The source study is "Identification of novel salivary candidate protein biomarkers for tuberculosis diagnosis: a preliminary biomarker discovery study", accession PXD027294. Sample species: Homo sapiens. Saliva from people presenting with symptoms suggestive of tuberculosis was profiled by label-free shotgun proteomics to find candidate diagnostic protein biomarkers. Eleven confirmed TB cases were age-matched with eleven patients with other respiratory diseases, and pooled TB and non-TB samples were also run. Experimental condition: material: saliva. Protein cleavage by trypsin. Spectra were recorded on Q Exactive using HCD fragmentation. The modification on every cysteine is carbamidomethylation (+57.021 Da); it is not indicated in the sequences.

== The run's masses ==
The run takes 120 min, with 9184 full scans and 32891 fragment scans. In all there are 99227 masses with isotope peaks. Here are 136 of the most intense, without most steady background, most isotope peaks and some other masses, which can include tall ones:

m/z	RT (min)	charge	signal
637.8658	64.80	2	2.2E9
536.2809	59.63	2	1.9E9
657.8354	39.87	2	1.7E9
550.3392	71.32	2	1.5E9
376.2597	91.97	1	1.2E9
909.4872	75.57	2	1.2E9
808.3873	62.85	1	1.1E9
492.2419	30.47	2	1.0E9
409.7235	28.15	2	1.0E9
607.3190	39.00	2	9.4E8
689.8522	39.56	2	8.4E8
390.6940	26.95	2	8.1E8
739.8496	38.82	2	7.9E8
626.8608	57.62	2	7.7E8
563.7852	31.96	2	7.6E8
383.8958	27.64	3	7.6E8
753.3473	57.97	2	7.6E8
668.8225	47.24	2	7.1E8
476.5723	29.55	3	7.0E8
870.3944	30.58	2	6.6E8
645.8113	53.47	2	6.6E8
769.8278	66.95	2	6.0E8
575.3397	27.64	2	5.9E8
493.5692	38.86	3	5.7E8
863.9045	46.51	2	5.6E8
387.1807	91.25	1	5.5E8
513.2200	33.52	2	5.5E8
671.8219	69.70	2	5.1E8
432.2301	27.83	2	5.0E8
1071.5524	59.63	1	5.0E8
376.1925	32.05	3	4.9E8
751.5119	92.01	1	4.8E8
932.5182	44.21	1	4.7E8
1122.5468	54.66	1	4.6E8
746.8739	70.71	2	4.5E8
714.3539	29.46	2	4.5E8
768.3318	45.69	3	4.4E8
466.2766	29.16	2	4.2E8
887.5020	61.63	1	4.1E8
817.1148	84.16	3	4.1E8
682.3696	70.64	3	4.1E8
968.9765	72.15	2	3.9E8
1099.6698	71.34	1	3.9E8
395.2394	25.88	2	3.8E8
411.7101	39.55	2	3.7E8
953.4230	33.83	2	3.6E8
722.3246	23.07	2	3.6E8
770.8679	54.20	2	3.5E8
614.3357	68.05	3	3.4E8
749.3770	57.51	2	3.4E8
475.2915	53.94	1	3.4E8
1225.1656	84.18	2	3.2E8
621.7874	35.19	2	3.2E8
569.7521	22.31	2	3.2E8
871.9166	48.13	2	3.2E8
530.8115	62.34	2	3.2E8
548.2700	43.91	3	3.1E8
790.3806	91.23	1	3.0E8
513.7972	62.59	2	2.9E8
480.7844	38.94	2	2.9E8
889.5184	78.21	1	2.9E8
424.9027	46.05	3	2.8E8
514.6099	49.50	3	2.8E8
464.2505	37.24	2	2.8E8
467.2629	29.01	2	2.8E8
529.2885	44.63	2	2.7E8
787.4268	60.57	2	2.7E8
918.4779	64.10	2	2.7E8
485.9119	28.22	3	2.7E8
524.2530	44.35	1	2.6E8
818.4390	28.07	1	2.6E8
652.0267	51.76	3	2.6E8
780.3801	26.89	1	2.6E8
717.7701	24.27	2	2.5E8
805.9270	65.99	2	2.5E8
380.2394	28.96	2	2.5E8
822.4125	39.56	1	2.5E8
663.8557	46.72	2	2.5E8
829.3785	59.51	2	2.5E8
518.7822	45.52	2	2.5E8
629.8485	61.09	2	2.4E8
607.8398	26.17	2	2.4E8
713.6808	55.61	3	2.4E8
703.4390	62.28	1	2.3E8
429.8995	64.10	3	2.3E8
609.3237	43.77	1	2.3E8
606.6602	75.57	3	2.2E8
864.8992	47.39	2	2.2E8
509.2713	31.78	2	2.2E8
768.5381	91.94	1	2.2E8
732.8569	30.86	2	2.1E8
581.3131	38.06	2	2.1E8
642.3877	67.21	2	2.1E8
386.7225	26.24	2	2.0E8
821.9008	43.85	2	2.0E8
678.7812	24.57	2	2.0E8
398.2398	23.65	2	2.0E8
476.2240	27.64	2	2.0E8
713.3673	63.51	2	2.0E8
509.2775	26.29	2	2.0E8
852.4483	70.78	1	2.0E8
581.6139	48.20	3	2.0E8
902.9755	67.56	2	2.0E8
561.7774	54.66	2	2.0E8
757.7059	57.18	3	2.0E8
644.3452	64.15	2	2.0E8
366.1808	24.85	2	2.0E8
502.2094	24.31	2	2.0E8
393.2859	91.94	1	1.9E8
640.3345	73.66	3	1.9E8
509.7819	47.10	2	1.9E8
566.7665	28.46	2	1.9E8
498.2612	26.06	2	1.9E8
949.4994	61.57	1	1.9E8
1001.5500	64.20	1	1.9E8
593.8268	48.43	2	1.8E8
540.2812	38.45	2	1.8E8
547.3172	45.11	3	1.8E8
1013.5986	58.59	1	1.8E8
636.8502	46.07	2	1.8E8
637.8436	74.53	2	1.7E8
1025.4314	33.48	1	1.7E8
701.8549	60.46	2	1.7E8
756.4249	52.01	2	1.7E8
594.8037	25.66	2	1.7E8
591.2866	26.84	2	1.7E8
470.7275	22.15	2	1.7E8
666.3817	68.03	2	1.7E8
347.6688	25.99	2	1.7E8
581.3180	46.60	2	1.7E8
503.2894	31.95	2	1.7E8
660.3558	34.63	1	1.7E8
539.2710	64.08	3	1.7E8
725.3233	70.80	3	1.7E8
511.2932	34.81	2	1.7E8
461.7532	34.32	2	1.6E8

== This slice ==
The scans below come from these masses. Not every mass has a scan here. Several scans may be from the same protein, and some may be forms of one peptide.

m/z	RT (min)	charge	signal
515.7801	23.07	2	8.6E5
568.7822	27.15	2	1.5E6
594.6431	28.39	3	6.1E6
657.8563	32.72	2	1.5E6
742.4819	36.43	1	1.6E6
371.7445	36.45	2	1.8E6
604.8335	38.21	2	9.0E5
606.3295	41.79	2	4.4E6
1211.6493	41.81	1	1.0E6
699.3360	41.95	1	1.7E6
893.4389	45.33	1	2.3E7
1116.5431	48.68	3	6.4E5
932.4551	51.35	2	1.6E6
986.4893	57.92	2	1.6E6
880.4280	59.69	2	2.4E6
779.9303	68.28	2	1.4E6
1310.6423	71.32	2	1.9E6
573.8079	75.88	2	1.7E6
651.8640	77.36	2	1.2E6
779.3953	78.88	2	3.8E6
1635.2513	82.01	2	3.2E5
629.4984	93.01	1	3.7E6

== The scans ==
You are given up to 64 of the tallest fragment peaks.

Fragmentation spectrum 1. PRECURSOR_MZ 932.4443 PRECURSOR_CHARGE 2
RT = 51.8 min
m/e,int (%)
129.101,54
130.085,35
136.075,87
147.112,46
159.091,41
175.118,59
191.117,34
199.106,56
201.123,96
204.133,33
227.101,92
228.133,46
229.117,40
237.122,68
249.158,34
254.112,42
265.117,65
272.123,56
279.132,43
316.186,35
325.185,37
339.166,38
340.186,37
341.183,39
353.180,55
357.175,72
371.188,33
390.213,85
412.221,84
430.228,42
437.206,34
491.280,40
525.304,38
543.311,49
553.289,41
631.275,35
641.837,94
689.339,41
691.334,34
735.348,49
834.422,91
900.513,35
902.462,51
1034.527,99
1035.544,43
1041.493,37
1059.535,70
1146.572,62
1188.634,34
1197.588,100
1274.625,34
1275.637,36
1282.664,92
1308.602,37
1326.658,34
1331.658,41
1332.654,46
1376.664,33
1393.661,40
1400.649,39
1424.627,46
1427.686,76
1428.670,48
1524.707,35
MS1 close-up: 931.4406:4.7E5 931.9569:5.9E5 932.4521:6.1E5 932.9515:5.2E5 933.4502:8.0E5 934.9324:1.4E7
Matched peaks: {"y1": 147.112, "y5": 491.280, "y7": 735.348, "y8": 834.422, "y10": 1034.527, "y11": 1197.588, "y12": 1326.658, "y13": 1427.686, "b4": 437.206, "y1-H2O": 129.101, "y1-NH3": 130.085, "y2-NH3": 201.123, "b3-H2O": 272.123, "immonium Y": 136.075}
First choice: TSTFTEYTVVDESSVAK (near certain, 99%)
Source protein: All-trans-retinol dehydrogenase [NAD(+)] ADH7 (ADH7, P40394)

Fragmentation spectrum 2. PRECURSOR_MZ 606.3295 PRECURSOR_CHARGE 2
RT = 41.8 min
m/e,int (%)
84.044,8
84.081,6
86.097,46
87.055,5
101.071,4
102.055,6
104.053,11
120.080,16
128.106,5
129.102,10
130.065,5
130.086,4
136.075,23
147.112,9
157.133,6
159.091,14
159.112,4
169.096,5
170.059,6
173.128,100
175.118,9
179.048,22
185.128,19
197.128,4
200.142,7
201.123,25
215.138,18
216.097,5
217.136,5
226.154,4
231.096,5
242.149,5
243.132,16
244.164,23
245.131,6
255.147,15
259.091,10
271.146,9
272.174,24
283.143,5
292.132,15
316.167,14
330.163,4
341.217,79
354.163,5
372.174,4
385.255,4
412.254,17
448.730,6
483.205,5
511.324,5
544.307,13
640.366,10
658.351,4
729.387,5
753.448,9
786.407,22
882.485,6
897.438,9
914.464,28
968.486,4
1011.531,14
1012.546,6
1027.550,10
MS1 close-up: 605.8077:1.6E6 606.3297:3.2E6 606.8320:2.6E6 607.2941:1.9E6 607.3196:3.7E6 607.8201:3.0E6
Matched peaks: {"y1": 147.112, "y2": 244.164, "y3": 341.217, "y4": 412.254, "y5": 511.324, "y6": 640.366, "y7": 753.448, "y8": 882.485, "y9": 1011.531, "b2": 201.123, "b3": 330.163, "b9": 968.486, "y1-H2O": 129.102, "y1-NH3": 130.086, "y2-H2O": 226.154, "a2": 173.128, "internal-AP": 169.096, "internal-IE-CO": 215.138, "internal-EE-CO": 231.096, "internal-IE": 243.132, "internal-EE": 259.091, "internal-IEE-H2O": 354.163, "internal-IEE": 372.174, "immonium E-H2O": 84.044, "immonium K-NH3": 84.081, "immonium L/I": 86.097, "immonium E": 102.055}
First choice: SIEEIEVAPPK (near certain, 99%)
Source protein: All-trans-retinol dehydrogenase [NAD(+)] ADH7 (ADH7, P40394) (or a close relative)

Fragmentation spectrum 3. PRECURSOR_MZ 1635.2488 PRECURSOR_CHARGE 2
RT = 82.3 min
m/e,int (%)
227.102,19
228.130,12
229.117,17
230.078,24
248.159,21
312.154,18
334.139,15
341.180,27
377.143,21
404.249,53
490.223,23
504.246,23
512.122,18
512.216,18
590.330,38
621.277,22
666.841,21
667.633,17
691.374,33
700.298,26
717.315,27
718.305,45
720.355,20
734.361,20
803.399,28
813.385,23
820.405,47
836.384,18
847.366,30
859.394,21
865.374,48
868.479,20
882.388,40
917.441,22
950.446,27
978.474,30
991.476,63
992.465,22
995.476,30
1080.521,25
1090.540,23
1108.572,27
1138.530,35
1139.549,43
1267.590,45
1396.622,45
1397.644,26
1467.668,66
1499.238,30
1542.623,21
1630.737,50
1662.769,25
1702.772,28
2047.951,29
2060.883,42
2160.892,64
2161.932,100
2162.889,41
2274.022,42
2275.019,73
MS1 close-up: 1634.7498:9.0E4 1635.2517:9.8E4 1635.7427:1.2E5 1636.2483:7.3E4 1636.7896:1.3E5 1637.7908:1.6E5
Matched peaks: {"y2": 248.159, "y4": 404.249, "y5": 590.330, "y6": 691.374, "y7": 820.405, "y9": 991.476, "y10": 1138.530, "y11": 1267.590, "y12": 1396.622, "y13": 1467.668, "y14": 1630.737, "y19": 2160.892, "y20": 2274.022, "b6": 621.277, "b8": 882.388, "b9": 995.476, "b10": 1108.572, "y7-NH3": 803.399, "y8-NH3": 917.441, "b4-H2O": 341.180, "b7-H2O": 717.315, "b7-NH3": 718.305, "b8-NH3": 865.374, "b9-NH3": 978.474, "b10-H2O": 1090.540, "internal-DN": 230.078, "internal-EFG": 334.139, "internal-FDN": 377.143, "internal-IFDN": 490.223, "y20 isotope": 2275.019}
First choice: SGTIFDNFLITNDEAYAEEFGNETWGVTK via the M+1 peak (likely, 65%); SGTIFDNFLITN[+0.9840]DEAYAEEFGNETWGVTK (long shot, 20%); other (long shot, 15%)
The 1 Da shift has two readings: isotope or deamidation.
Source protein: Calreticulin (CALR, P27797)

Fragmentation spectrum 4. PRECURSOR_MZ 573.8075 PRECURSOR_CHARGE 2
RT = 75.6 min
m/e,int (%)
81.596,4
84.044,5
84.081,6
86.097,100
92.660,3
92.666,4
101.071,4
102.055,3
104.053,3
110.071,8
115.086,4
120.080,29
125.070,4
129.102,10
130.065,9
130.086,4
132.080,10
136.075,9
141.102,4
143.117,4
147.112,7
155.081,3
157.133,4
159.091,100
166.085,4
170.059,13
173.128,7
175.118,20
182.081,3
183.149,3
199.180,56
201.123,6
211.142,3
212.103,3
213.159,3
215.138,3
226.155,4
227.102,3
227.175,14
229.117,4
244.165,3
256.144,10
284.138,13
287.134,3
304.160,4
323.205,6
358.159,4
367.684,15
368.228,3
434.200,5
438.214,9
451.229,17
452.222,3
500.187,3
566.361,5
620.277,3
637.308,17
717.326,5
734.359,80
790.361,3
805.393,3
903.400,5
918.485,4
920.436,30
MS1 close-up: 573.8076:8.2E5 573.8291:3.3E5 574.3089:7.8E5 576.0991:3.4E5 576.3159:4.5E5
Matched peaks: {"y1": 175.118, "y2": 304.160, "y3": 451.229, "y4": 637.308, "y5": 734.359, "y5++": 367.684, "y6": 920.436, "b2": 227.175, "y2-NH3": 287.134, "y3-NH3": 434.200, "y4-NH3": 620.277, "y5-NH3": 717.326, "a2": 199.180, "internal-WP-CO": 256.144, "internal-WP": 284.138, "immonium E-H2O": 84.044, "immonium L/I": 86.097, "immonium E": 102.055, "immonium F": 120.080, "immonium W": 159.091}
First choice: LIWPWFER (toss-up, 50%); LLWPWFER (toss-up, 50%)
I/L variants: identical fragment masses.
Source protein: Glutathione S-transferase omega-1 (GSTO1, P78417) (or a close relative)

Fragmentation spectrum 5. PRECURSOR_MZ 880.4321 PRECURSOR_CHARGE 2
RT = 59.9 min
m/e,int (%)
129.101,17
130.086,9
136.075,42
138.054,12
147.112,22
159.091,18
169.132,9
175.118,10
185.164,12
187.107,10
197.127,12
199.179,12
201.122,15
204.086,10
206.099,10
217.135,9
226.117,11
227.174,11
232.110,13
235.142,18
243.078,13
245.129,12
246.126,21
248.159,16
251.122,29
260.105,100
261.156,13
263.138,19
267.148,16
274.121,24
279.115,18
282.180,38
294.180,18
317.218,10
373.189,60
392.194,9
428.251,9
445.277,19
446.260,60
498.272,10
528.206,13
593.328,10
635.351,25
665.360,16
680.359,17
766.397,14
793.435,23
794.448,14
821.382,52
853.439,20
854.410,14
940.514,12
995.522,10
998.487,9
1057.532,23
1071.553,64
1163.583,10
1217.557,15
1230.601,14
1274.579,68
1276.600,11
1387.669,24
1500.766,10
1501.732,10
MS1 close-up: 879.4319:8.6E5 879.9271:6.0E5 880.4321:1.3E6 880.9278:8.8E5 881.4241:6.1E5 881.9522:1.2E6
Matched peaks: {"y1": 147.112, "y3": 317.218, "y5": 445.277, "y7": 665.360, "y9": 853.439, "y11": 1057.532, "y12": 1217.557, "y13": 1274.579, "y14": 1387.669, "b2": 260.105, "b3": 373.189, "y1-H2O": 129.101, "y1-NH3": 130.086, "y5-NH3": 428.251, "a2": 232.110, "immonium Y": 136.075}
First choice: VCLIGCGFSTGYGAAVK (near certain, 99%)
Source protein: All-trans-retinol dehydrogenase [NAD(+)] ADH7 (ADH7, P40394)

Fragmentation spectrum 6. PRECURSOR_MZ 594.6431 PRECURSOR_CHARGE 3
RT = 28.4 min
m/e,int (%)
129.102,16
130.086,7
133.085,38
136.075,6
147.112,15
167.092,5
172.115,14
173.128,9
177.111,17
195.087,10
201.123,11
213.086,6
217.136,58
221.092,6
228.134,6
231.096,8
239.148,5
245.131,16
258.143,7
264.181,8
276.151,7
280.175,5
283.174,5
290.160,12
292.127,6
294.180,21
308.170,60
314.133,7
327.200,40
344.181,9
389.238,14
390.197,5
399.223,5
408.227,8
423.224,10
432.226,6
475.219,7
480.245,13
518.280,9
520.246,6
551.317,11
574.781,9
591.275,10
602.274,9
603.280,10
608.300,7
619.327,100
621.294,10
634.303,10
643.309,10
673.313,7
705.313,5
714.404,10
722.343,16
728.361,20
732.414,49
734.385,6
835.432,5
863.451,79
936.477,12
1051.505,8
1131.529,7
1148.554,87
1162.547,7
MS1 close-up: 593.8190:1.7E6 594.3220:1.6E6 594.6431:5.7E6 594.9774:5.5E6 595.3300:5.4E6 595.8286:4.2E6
Matched peaks: nothing assigned
First choice: no peptide assigned

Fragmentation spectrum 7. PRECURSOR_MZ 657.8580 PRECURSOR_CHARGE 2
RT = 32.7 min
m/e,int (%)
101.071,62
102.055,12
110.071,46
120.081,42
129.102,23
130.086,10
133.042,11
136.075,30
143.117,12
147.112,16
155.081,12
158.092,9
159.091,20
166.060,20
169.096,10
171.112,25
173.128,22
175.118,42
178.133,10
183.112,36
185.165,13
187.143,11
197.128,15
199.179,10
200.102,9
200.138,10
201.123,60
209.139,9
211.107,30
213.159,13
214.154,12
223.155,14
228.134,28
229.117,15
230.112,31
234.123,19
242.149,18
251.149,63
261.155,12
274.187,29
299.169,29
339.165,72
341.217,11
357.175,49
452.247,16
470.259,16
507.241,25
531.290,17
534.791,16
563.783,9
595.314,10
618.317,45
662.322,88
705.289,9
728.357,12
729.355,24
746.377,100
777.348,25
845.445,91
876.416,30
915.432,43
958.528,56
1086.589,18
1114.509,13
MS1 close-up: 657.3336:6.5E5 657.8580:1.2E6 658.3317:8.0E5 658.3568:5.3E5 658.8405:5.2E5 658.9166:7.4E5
Matched peaks: {"y1": 175.118, "y2": 274.187, "y5": 531.290, "y6": 618.317, "y7": 746.377, "y8": 845.445, "y9": 958.528, "y10": 1086.589, "b2": 229.117, "b3": 357.175, "b4": 470.259, "y1-NH3": 158.092, "y7-NH3": 729.355, "y10-H2O++": 534.791, "b2-H2O": 211.107, "b3-H2O": 339.165, "b4-H2O": 452.247, "a1": 102.055, "a2": 201.123, "internal-LV-CO": 185.165, "internal-VQ-CO": 200.138, "internal-LV": 213.159, "internal-QL-CO": 214.154, "internal-VQ": 228.134, "internal-QL": 242.149, "internal-VQL": 341.217, "immonium Q": 101.071}
First choice: Q[+0.9840]VQLVQSGAEVR (near certain, 98%)
Source protein: Immunoglobulin epsilon heavy chain (P0DOX4)

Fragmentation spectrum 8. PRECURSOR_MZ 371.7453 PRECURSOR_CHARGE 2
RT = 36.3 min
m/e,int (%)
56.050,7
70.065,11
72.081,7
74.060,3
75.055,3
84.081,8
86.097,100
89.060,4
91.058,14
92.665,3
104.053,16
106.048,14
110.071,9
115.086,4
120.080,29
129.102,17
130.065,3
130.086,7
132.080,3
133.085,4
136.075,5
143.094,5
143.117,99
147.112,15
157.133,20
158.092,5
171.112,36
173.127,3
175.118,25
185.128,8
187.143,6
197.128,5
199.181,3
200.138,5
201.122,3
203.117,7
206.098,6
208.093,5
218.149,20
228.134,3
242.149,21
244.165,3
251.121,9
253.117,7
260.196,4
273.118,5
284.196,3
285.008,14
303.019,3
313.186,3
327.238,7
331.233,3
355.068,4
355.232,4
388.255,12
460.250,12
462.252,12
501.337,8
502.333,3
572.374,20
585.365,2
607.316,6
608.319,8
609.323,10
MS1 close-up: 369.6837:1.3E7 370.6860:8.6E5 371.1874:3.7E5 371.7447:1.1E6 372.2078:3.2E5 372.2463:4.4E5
Matched peaks: {"y1": 147.112, "y2": 218.149, "y3": 331.233, "y4": 388.255, "y5": 501.337, "y6": 572.374, "b2": 171.112, "b3": 242.149, "b4": 355.232, "y1-H2O": 129.102, "y1-NH3": 130.086, "y2-H2O": 200.138, "y2-NH3": 201.122, "a2": 143.117, "a4": 327.238, "internal-LA-CO": 157.133, "internal-LA": 185.128, "internal-LGI": 284.196, "immonium K-NH3": 84.081, "immonium L/I": 86.097}
First choice: GLALGIAK (near certain, 99%)
Source protein: Glutathione synthetase (GSS, P48637)

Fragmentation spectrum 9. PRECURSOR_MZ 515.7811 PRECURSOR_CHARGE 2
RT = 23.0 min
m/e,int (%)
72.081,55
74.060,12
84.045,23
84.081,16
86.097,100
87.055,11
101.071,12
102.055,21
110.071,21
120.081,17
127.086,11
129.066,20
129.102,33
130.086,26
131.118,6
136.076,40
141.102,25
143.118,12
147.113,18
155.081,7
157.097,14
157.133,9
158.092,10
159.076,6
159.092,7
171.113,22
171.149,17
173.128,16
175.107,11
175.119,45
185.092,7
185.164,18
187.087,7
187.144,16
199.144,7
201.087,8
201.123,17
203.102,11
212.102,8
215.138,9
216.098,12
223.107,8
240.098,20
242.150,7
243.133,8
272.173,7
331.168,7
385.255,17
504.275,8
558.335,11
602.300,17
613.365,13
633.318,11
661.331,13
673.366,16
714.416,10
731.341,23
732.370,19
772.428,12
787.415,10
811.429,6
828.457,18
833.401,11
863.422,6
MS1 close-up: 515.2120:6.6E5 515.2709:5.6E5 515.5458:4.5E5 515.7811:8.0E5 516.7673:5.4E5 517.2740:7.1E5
Matched peaks: {"y1": 175.119, "y3": 385.255, "y5": 613.365, "y6": 714.416, "y7": 828.457, "b2": 203.102, "y1-NH3": 158.092, "y7-NH3": 811.429, "b2-H2O": 185.092, "a1": 74.060, "a2": 175.107, "immonium V": 72.081, "immonium E-H2O": 84.045, "immonium L/I": 86.097, "immonium N": 87.055, "immonium E": 102.055}
First choice: TTNTVEPLR (very likely, 85%); other (long shot, 15%)
Source protein: Lymphocyte antigen 6D (LY6D, Q14210)

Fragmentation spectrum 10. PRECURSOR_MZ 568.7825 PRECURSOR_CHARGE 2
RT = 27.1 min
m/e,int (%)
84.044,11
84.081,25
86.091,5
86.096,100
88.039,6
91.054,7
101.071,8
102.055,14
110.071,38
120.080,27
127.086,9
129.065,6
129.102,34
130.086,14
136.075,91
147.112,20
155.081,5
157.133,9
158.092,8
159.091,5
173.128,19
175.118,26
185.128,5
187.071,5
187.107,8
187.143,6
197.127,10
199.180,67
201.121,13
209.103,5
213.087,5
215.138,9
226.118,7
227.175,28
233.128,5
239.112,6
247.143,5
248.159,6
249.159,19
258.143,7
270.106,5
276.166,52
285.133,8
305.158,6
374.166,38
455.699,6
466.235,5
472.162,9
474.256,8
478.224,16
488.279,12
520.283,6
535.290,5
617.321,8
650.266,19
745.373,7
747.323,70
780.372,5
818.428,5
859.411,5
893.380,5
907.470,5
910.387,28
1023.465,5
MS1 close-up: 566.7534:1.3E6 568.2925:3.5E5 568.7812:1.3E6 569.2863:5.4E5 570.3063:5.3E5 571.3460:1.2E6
Matched peaks: {"y1": 175.118, "y2": 276.166, "y4": 478.224, "y6": 650.266, "y7": 747.323, "y7++": 374.166, "y8": 910.387, "y8++": 455.699, "y9": 1023.465, "b2": 227.175, "y1-NH3": 158.092, "a2": 199.180, "internal-PG-CO": 127.086, "internal-PG": 155.081, "internal-PGD": 270.106, "immonium L/I": 86.096, "immonium D": 88.039, "immonium Y": 136.075}
First choice: IIYPGDSDTR (near certain, 99%)
Source protein: Immunoglobulin heavy variable 5-51 (IGHV5-51, A0A0C4DH38)

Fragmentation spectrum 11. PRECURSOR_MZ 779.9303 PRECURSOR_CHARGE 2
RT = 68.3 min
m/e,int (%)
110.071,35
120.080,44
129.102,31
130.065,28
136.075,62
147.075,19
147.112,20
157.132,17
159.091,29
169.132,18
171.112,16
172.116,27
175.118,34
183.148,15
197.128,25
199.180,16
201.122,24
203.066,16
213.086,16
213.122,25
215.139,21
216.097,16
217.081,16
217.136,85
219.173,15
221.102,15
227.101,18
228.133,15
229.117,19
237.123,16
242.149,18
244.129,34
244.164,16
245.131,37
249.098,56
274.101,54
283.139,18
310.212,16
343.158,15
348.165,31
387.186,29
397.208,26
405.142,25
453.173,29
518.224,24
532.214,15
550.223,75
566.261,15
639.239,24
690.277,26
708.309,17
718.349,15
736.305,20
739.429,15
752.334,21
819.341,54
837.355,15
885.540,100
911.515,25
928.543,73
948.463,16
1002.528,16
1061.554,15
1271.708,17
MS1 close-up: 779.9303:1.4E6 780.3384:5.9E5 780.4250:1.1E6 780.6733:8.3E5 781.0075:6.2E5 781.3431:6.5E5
Matched peaks: {"y1": 147.112, "y8": 928.543, "b2": 245.131, "b5": 518.224, "y1-H2O": 129.102, "y8-NH3": 911.515, "a2": 217.136}
First choice: MISDAIPELK[+43.0058]ASIK (long shot, 30%); MISDAIPELKASIK[+43.0058] (long shot, 5%); other (likely, 65%)
The fragments leave the site open.
Source protein: Malate dehydrogenase, mitochondrial (MDH2, P40926), if the peptide is right

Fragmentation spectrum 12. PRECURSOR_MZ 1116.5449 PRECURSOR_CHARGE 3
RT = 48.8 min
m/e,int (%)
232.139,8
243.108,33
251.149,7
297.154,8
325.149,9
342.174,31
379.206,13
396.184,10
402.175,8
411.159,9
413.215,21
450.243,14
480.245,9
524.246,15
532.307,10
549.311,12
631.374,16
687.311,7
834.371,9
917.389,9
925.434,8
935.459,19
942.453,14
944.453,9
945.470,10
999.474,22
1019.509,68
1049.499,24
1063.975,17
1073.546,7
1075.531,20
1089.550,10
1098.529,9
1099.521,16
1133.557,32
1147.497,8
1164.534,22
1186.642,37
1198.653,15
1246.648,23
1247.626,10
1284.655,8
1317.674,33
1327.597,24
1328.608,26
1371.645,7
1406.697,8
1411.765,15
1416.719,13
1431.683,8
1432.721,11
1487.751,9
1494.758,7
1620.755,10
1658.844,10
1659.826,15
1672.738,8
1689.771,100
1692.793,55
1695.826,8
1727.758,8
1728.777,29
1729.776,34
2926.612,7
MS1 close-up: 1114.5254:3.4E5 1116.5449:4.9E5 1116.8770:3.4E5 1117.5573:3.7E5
Matched peaks: {"y2": 232.139, "y3": 379.206, "y4": 450.243, "y5": 549.311, "y9": 935.459, "y10": 1049.499, "y11": 1164.534, "y12": 1327.597, "y15": 1728.777, "y11-NH3": 1147.497, "y12 isotope": 1328.608, "y15 isotope": 1729.776}
First choice: NMVIFRNVVDGQPFTNWYDNGSNQVAFGR via the M+2 peak (likely, 65%); NMVIFRN[+0.9840]VVDGQPFTNWYDNGSNQVAFGR via the M+1 peak (long shot, 10%); N[+0.9840]MVIFRNVVDGQPFTNWYDNGSNQVAFGR via the M+1 peak (long shot, 5%); other (long shot, 20%)
The 1 Da shift has two readings: isotope or deamidation.
Source protein: Pancreatic alpha-amylase (AMY2A, P04746)

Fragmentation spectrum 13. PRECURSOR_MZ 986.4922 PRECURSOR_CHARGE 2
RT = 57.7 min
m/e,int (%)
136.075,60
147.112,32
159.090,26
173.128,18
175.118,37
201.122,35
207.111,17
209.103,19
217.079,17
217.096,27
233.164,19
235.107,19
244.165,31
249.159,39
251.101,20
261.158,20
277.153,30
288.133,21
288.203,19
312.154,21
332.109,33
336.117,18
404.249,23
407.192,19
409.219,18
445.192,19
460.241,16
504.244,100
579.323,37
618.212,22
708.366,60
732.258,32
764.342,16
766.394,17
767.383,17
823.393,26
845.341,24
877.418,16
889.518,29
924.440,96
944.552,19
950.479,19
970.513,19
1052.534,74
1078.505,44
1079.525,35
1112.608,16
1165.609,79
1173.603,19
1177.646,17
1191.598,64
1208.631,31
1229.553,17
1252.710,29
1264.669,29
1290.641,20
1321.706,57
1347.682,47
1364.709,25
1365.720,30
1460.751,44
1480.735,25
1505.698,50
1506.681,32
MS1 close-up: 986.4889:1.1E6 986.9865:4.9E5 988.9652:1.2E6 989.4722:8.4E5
Matched peaks: {"y1": 175.118, "y3": 409.219, "y5": 579.323, "y6": 708.366, "y7": 823.393, "y8": 924.440, "y10": 1208.631, "y12": 1364.709, "b2": 201.122, "b4": 445.192, "b7": 764.342, "b8": 877.418, "y9-NH3": 1078.505, "y10-NH3": 1191.598, "y12-NH3": 1347.682, "b3-H2O": 312.154, "a2": 173.128, "internal-SED": 332.109, "internal-DYG": 336.117, "immonium Y": 136.075, "y12 isotope": 1365.720}
First choice: LSEDYGVLK[+43.0058]TDEGIAYR (likely, 65%); other (long shot, 35%)
Source protein: Peroxiredoxin-2 (PRDX2, P32119), if the peptide is right

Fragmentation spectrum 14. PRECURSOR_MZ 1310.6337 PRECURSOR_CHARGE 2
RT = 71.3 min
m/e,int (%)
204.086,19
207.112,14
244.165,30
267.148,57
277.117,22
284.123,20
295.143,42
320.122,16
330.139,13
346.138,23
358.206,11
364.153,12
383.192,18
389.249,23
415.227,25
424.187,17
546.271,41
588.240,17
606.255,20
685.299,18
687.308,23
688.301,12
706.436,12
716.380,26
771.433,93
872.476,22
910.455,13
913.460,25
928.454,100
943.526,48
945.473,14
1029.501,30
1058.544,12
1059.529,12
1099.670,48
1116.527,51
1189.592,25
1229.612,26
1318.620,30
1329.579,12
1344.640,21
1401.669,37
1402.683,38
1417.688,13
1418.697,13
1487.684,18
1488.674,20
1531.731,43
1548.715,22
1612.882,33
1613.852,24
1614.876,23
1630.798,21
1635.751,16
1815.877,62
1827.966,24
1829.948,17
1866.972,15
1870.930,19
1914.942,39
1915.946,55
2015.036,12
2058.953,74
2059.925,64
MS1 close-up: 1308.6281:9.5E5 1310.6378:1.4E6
Matched peaks: {"y3": 389.249, "y7": 771.433, "y8": 872.476, "y9": 943.526, "y10": 1058.544, "y11": 1189.592, "y12": 1318.620, "y13": 1417.688, "y14": 1531.731, "y15": 1630.798, "y17": 1815.877, "y18": 1914.942, "b2": 277.117, "b3": 364.153, "b5": 606.255, "b3-H2O": 346.138, "b5-H2O": 588.240, "b6-H2O": 687.308, "b6-NH3": 688.301, "internal-SNQ": 330.139, "internal-PGID": 383.192, "y13 isotope": 1418.697, "y18 isotope": 1915.946}
First choice: EFSNQVVGQVNVEMDATPGIDLTR via the M+1 peak (very likely, 85%); other (long shot, 15%)
Source protein: Keratin, type I cytoskeletal 13 (KRT13, P13646) (or a close relative), a common contaminant

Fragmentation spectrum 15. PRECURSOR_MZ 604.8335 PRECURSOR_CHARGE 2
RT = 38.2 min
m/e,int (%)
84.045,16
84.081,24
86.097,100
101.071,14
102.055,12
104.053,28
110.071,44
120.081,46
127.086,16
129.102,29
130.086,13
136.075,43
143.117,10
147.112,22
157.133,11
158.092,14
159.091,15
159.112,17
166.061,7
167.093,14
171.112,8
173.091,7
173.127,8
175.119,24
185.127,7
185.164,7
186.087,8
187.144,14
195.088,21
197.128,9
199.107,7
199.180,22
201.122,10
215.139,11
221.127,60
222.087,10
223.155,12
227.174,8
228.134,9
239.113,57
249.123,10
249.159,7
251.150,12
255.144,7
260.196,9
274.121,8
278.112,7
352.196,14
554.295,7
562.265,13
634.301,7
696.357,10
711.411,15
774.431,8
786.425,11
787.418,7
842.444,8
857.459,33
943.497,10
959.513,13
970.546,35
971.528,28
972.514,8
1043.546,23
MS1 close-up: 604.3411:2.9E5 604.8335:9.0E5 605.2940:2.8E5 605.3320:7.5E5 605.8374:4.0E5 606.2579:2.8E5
Matched peaks: {"y1": 175.119, "y6": 786.425, "y7": 857.459, "y8": 970.546, "b2": 239.113, "b3": 352.196, "y1-NH3": 158.092, "y2-NH3": 255.144, "immonium L/I": 86.097, "immonium H": 110.071, "immonium W": 159.091}
First choice: THLAWINTPR (toss-up, 60%); other (toss-up, 40%)
Source protein: Peroxiredoxin-2 (PRDX2, P32119) (or a close relative), if the peptide is right

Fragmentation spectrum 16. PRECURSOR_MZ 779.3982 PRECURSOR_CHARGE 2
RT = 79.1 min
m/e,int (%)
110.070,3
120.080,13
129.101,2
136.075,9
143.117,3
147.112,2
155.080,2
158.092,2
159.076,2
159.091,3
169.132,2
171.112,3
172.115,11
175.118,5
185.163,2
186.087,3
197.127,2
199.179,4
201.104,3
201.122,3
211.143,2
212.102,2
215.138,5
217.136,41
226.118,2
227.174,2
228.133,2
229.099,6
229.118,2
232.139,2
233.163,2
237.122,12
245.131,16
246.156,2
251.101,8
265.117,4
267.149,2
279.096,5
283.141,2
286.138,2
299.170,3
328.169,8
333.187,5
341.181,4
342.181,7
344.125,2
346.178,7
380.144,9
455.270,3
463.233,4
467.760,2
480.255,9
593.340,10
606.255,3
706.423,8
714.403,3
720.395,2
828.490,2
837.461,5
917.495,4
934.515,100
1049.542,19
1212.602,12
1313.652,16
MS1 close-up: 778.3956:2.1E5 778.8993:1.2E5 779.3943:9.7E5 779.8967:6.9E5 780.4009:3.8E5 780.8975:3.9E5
Matched peaks: {"y1": 175.118, "y2": 232.139, "y3": 333.187, "y4": 480.255, "y5": 593.340, "y6": 706.423, "y7": 837.461, "y8": 934.515, "y8++": 467.760, "y9": 1049.542, "y10": 1212.602, "y11": 1313.652, "b2": 245.131, "b3": 346.178, "y1-NH3": 158.092, "y4-NH3": 463.233, "y8-NH3": 917.495, "b3-H2O": 328.169, "b5-H2O": 606.255, "a2": 217.136, "internal-TG": 159.076, "internal-LT-H2O": 197.127, "internal-LL-CO": 199.179, "internal-PM-CO": 201.104, "internal-LT": 215.138, "internal-LL": 227.174, "internal-PM": 229.099, "internal-TY-CO": 237.122, "internal-YD-CO": 251.101, "internal-TY": 265.117, "internal-YD": 279.096, "internal-PML": 342.181, "internal-DPM": 344.125, "internal-TYD": 380.144, "internal-PMLL": 455.270, "immonium F": 120.080, "immonium Y": 136.075}
First choice: MLTYDPMLLFTGR (very likely, 90%)
Source protein: All-trans-retinol dehydrogenase [NAD(+)] ADH7 (ADH7, P40394)

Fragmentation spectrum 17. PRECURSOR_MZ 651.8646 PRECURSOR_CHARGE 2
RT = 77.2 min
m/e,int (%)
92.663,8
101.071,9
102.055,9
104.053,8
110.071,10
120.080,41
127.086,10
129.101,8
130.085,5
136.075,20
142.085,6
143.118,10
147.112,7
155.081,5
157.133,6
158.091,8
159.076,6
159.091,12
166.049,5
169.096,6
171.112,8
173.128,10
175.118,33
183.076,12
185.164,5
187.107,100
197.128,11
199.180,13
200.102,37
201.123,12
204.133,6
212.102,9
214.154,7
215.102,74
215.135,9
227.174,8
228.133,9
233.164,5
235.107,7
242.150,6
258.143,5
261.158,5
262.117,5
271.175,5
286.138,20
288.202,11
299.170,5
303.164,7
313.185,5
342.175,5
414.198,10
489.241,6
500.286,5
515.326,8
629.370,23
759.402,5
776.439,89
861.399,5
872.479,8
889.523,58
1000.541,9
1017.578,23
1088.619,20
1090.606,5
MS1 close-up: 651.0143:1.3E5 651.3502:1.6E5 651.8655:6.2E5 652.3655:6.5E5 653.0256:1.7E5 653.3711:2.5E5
Matched peaks: {"y1": 175.118, "y2": 288.202, "y4": 515.326, "y5": 629.370, "y6": 776.439, "y7": 889.523, "y8": 1017.578, "y9": 1088.619, "b2": 215.102, "b3": 286.138, "b4": 414.198, "y1-NH3": 158.091, "y2-NH3": 271.175, "a2": 187.107, "a3": 258.143, "internal-VA-CO": 143.118, "internal-VA": 171.112, "internal-IL-CO": 199.180, "internal-AQ": 200.102, "internal-QI-CO": 214.154, "internal-IL": 227.174, "internal-NI": 228.133, "internal-IF-CO": 233.164, "internal-QI": 242.150, "internal-IF": 261.158, "internal-FN": 262.117, "internal-VAQ": 299.170, "internal-AQI": 313.185, "internal-NNI": 342.175, "internal-IFNN": 489.241, "immonium Q": 101.071, "immonium F": 120.080}
First choice: DVAQIFNNILR (near certain, 99%)
Source protein: Calcium-binding protein 39 (CAB39, Q9Y376)

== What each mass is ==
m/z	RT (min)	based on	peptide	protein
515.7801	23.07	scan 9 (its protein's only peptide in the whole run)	TTNTVEPLR	LY6D (rests on one peptide)
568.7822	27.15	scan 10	IIYPGDSDTR	IGHV5-51
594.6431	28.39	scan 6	not assigned	-
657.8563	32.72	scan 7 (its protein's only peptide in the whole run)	Q[+0.9840]VQLVQSGAEVR	Immunoglobulin epsilon heavy chain (P0DOX4) (rests on one peptide)
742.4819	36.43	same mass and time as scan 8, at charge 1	GLALGIAK	GSS
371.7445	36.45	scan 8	GLALGIAK	GSS
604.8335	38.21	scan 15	THLAWINTPR (uncertain)	PRDX2 (or a close relative), if the peptide is right
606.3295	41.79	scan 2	SIEEIEVAPPK	ADH7 (or a close relative)
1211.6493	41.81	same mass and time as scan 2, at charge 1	SIEEIEVAPPK	ADH7 (or a close relative)
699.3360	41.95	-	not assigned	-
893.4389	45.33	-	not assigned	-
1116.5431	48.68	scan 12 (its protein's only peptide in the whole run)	NMVIFRNVVDGQPFTNWYDNGSNQVAFGR via the M+2 peak (uncertain)	AMY2A (rests on one peptide)
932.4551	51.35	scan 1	TSTFTEYTVVDESSVAK	ADH7
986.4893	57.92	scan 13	LSEDYGVLK[+43.0058]TDEGIAYR (uncertain)	PRDX2, if the peptide is right
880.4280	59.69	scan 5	VCLIGCGFSTGYGAAVK	ADH7
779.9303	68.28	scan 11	MISDAIPELK[+43.0058]ASIK (only a guess)	MDH2, if the peptide is right
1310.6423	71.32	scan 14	EFSNQVVGQVNVEMDATPGIDLTR via the M+1 peak	KRT13 (or a close relative), a contaminant
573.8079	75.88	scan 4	LIWPWFER (I or L uncertain)	GSTO1 (or a close relative)
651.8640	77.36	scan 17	DVAQIFNNILR	CAB39
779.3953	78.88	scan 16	MLTYDPMLLFTGR	ADH7
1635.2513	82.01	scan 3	SGTIFDNFLITNDEAYAEEFGNETWGVTK via the M+1 peak (uncertain)	CALR
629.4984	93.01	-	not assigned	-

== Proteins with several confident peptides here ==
- Scans 1, 2, 5 and 16: 4 peptides of All-trans-retinol dehydrogenase [NAD(+)] ADH7 (ADH7, P40394). These scans cover residues 35-45, 155-171, 181-197 and 312-324 of its 386 residues. 1 of the peptides could also come from a close relative.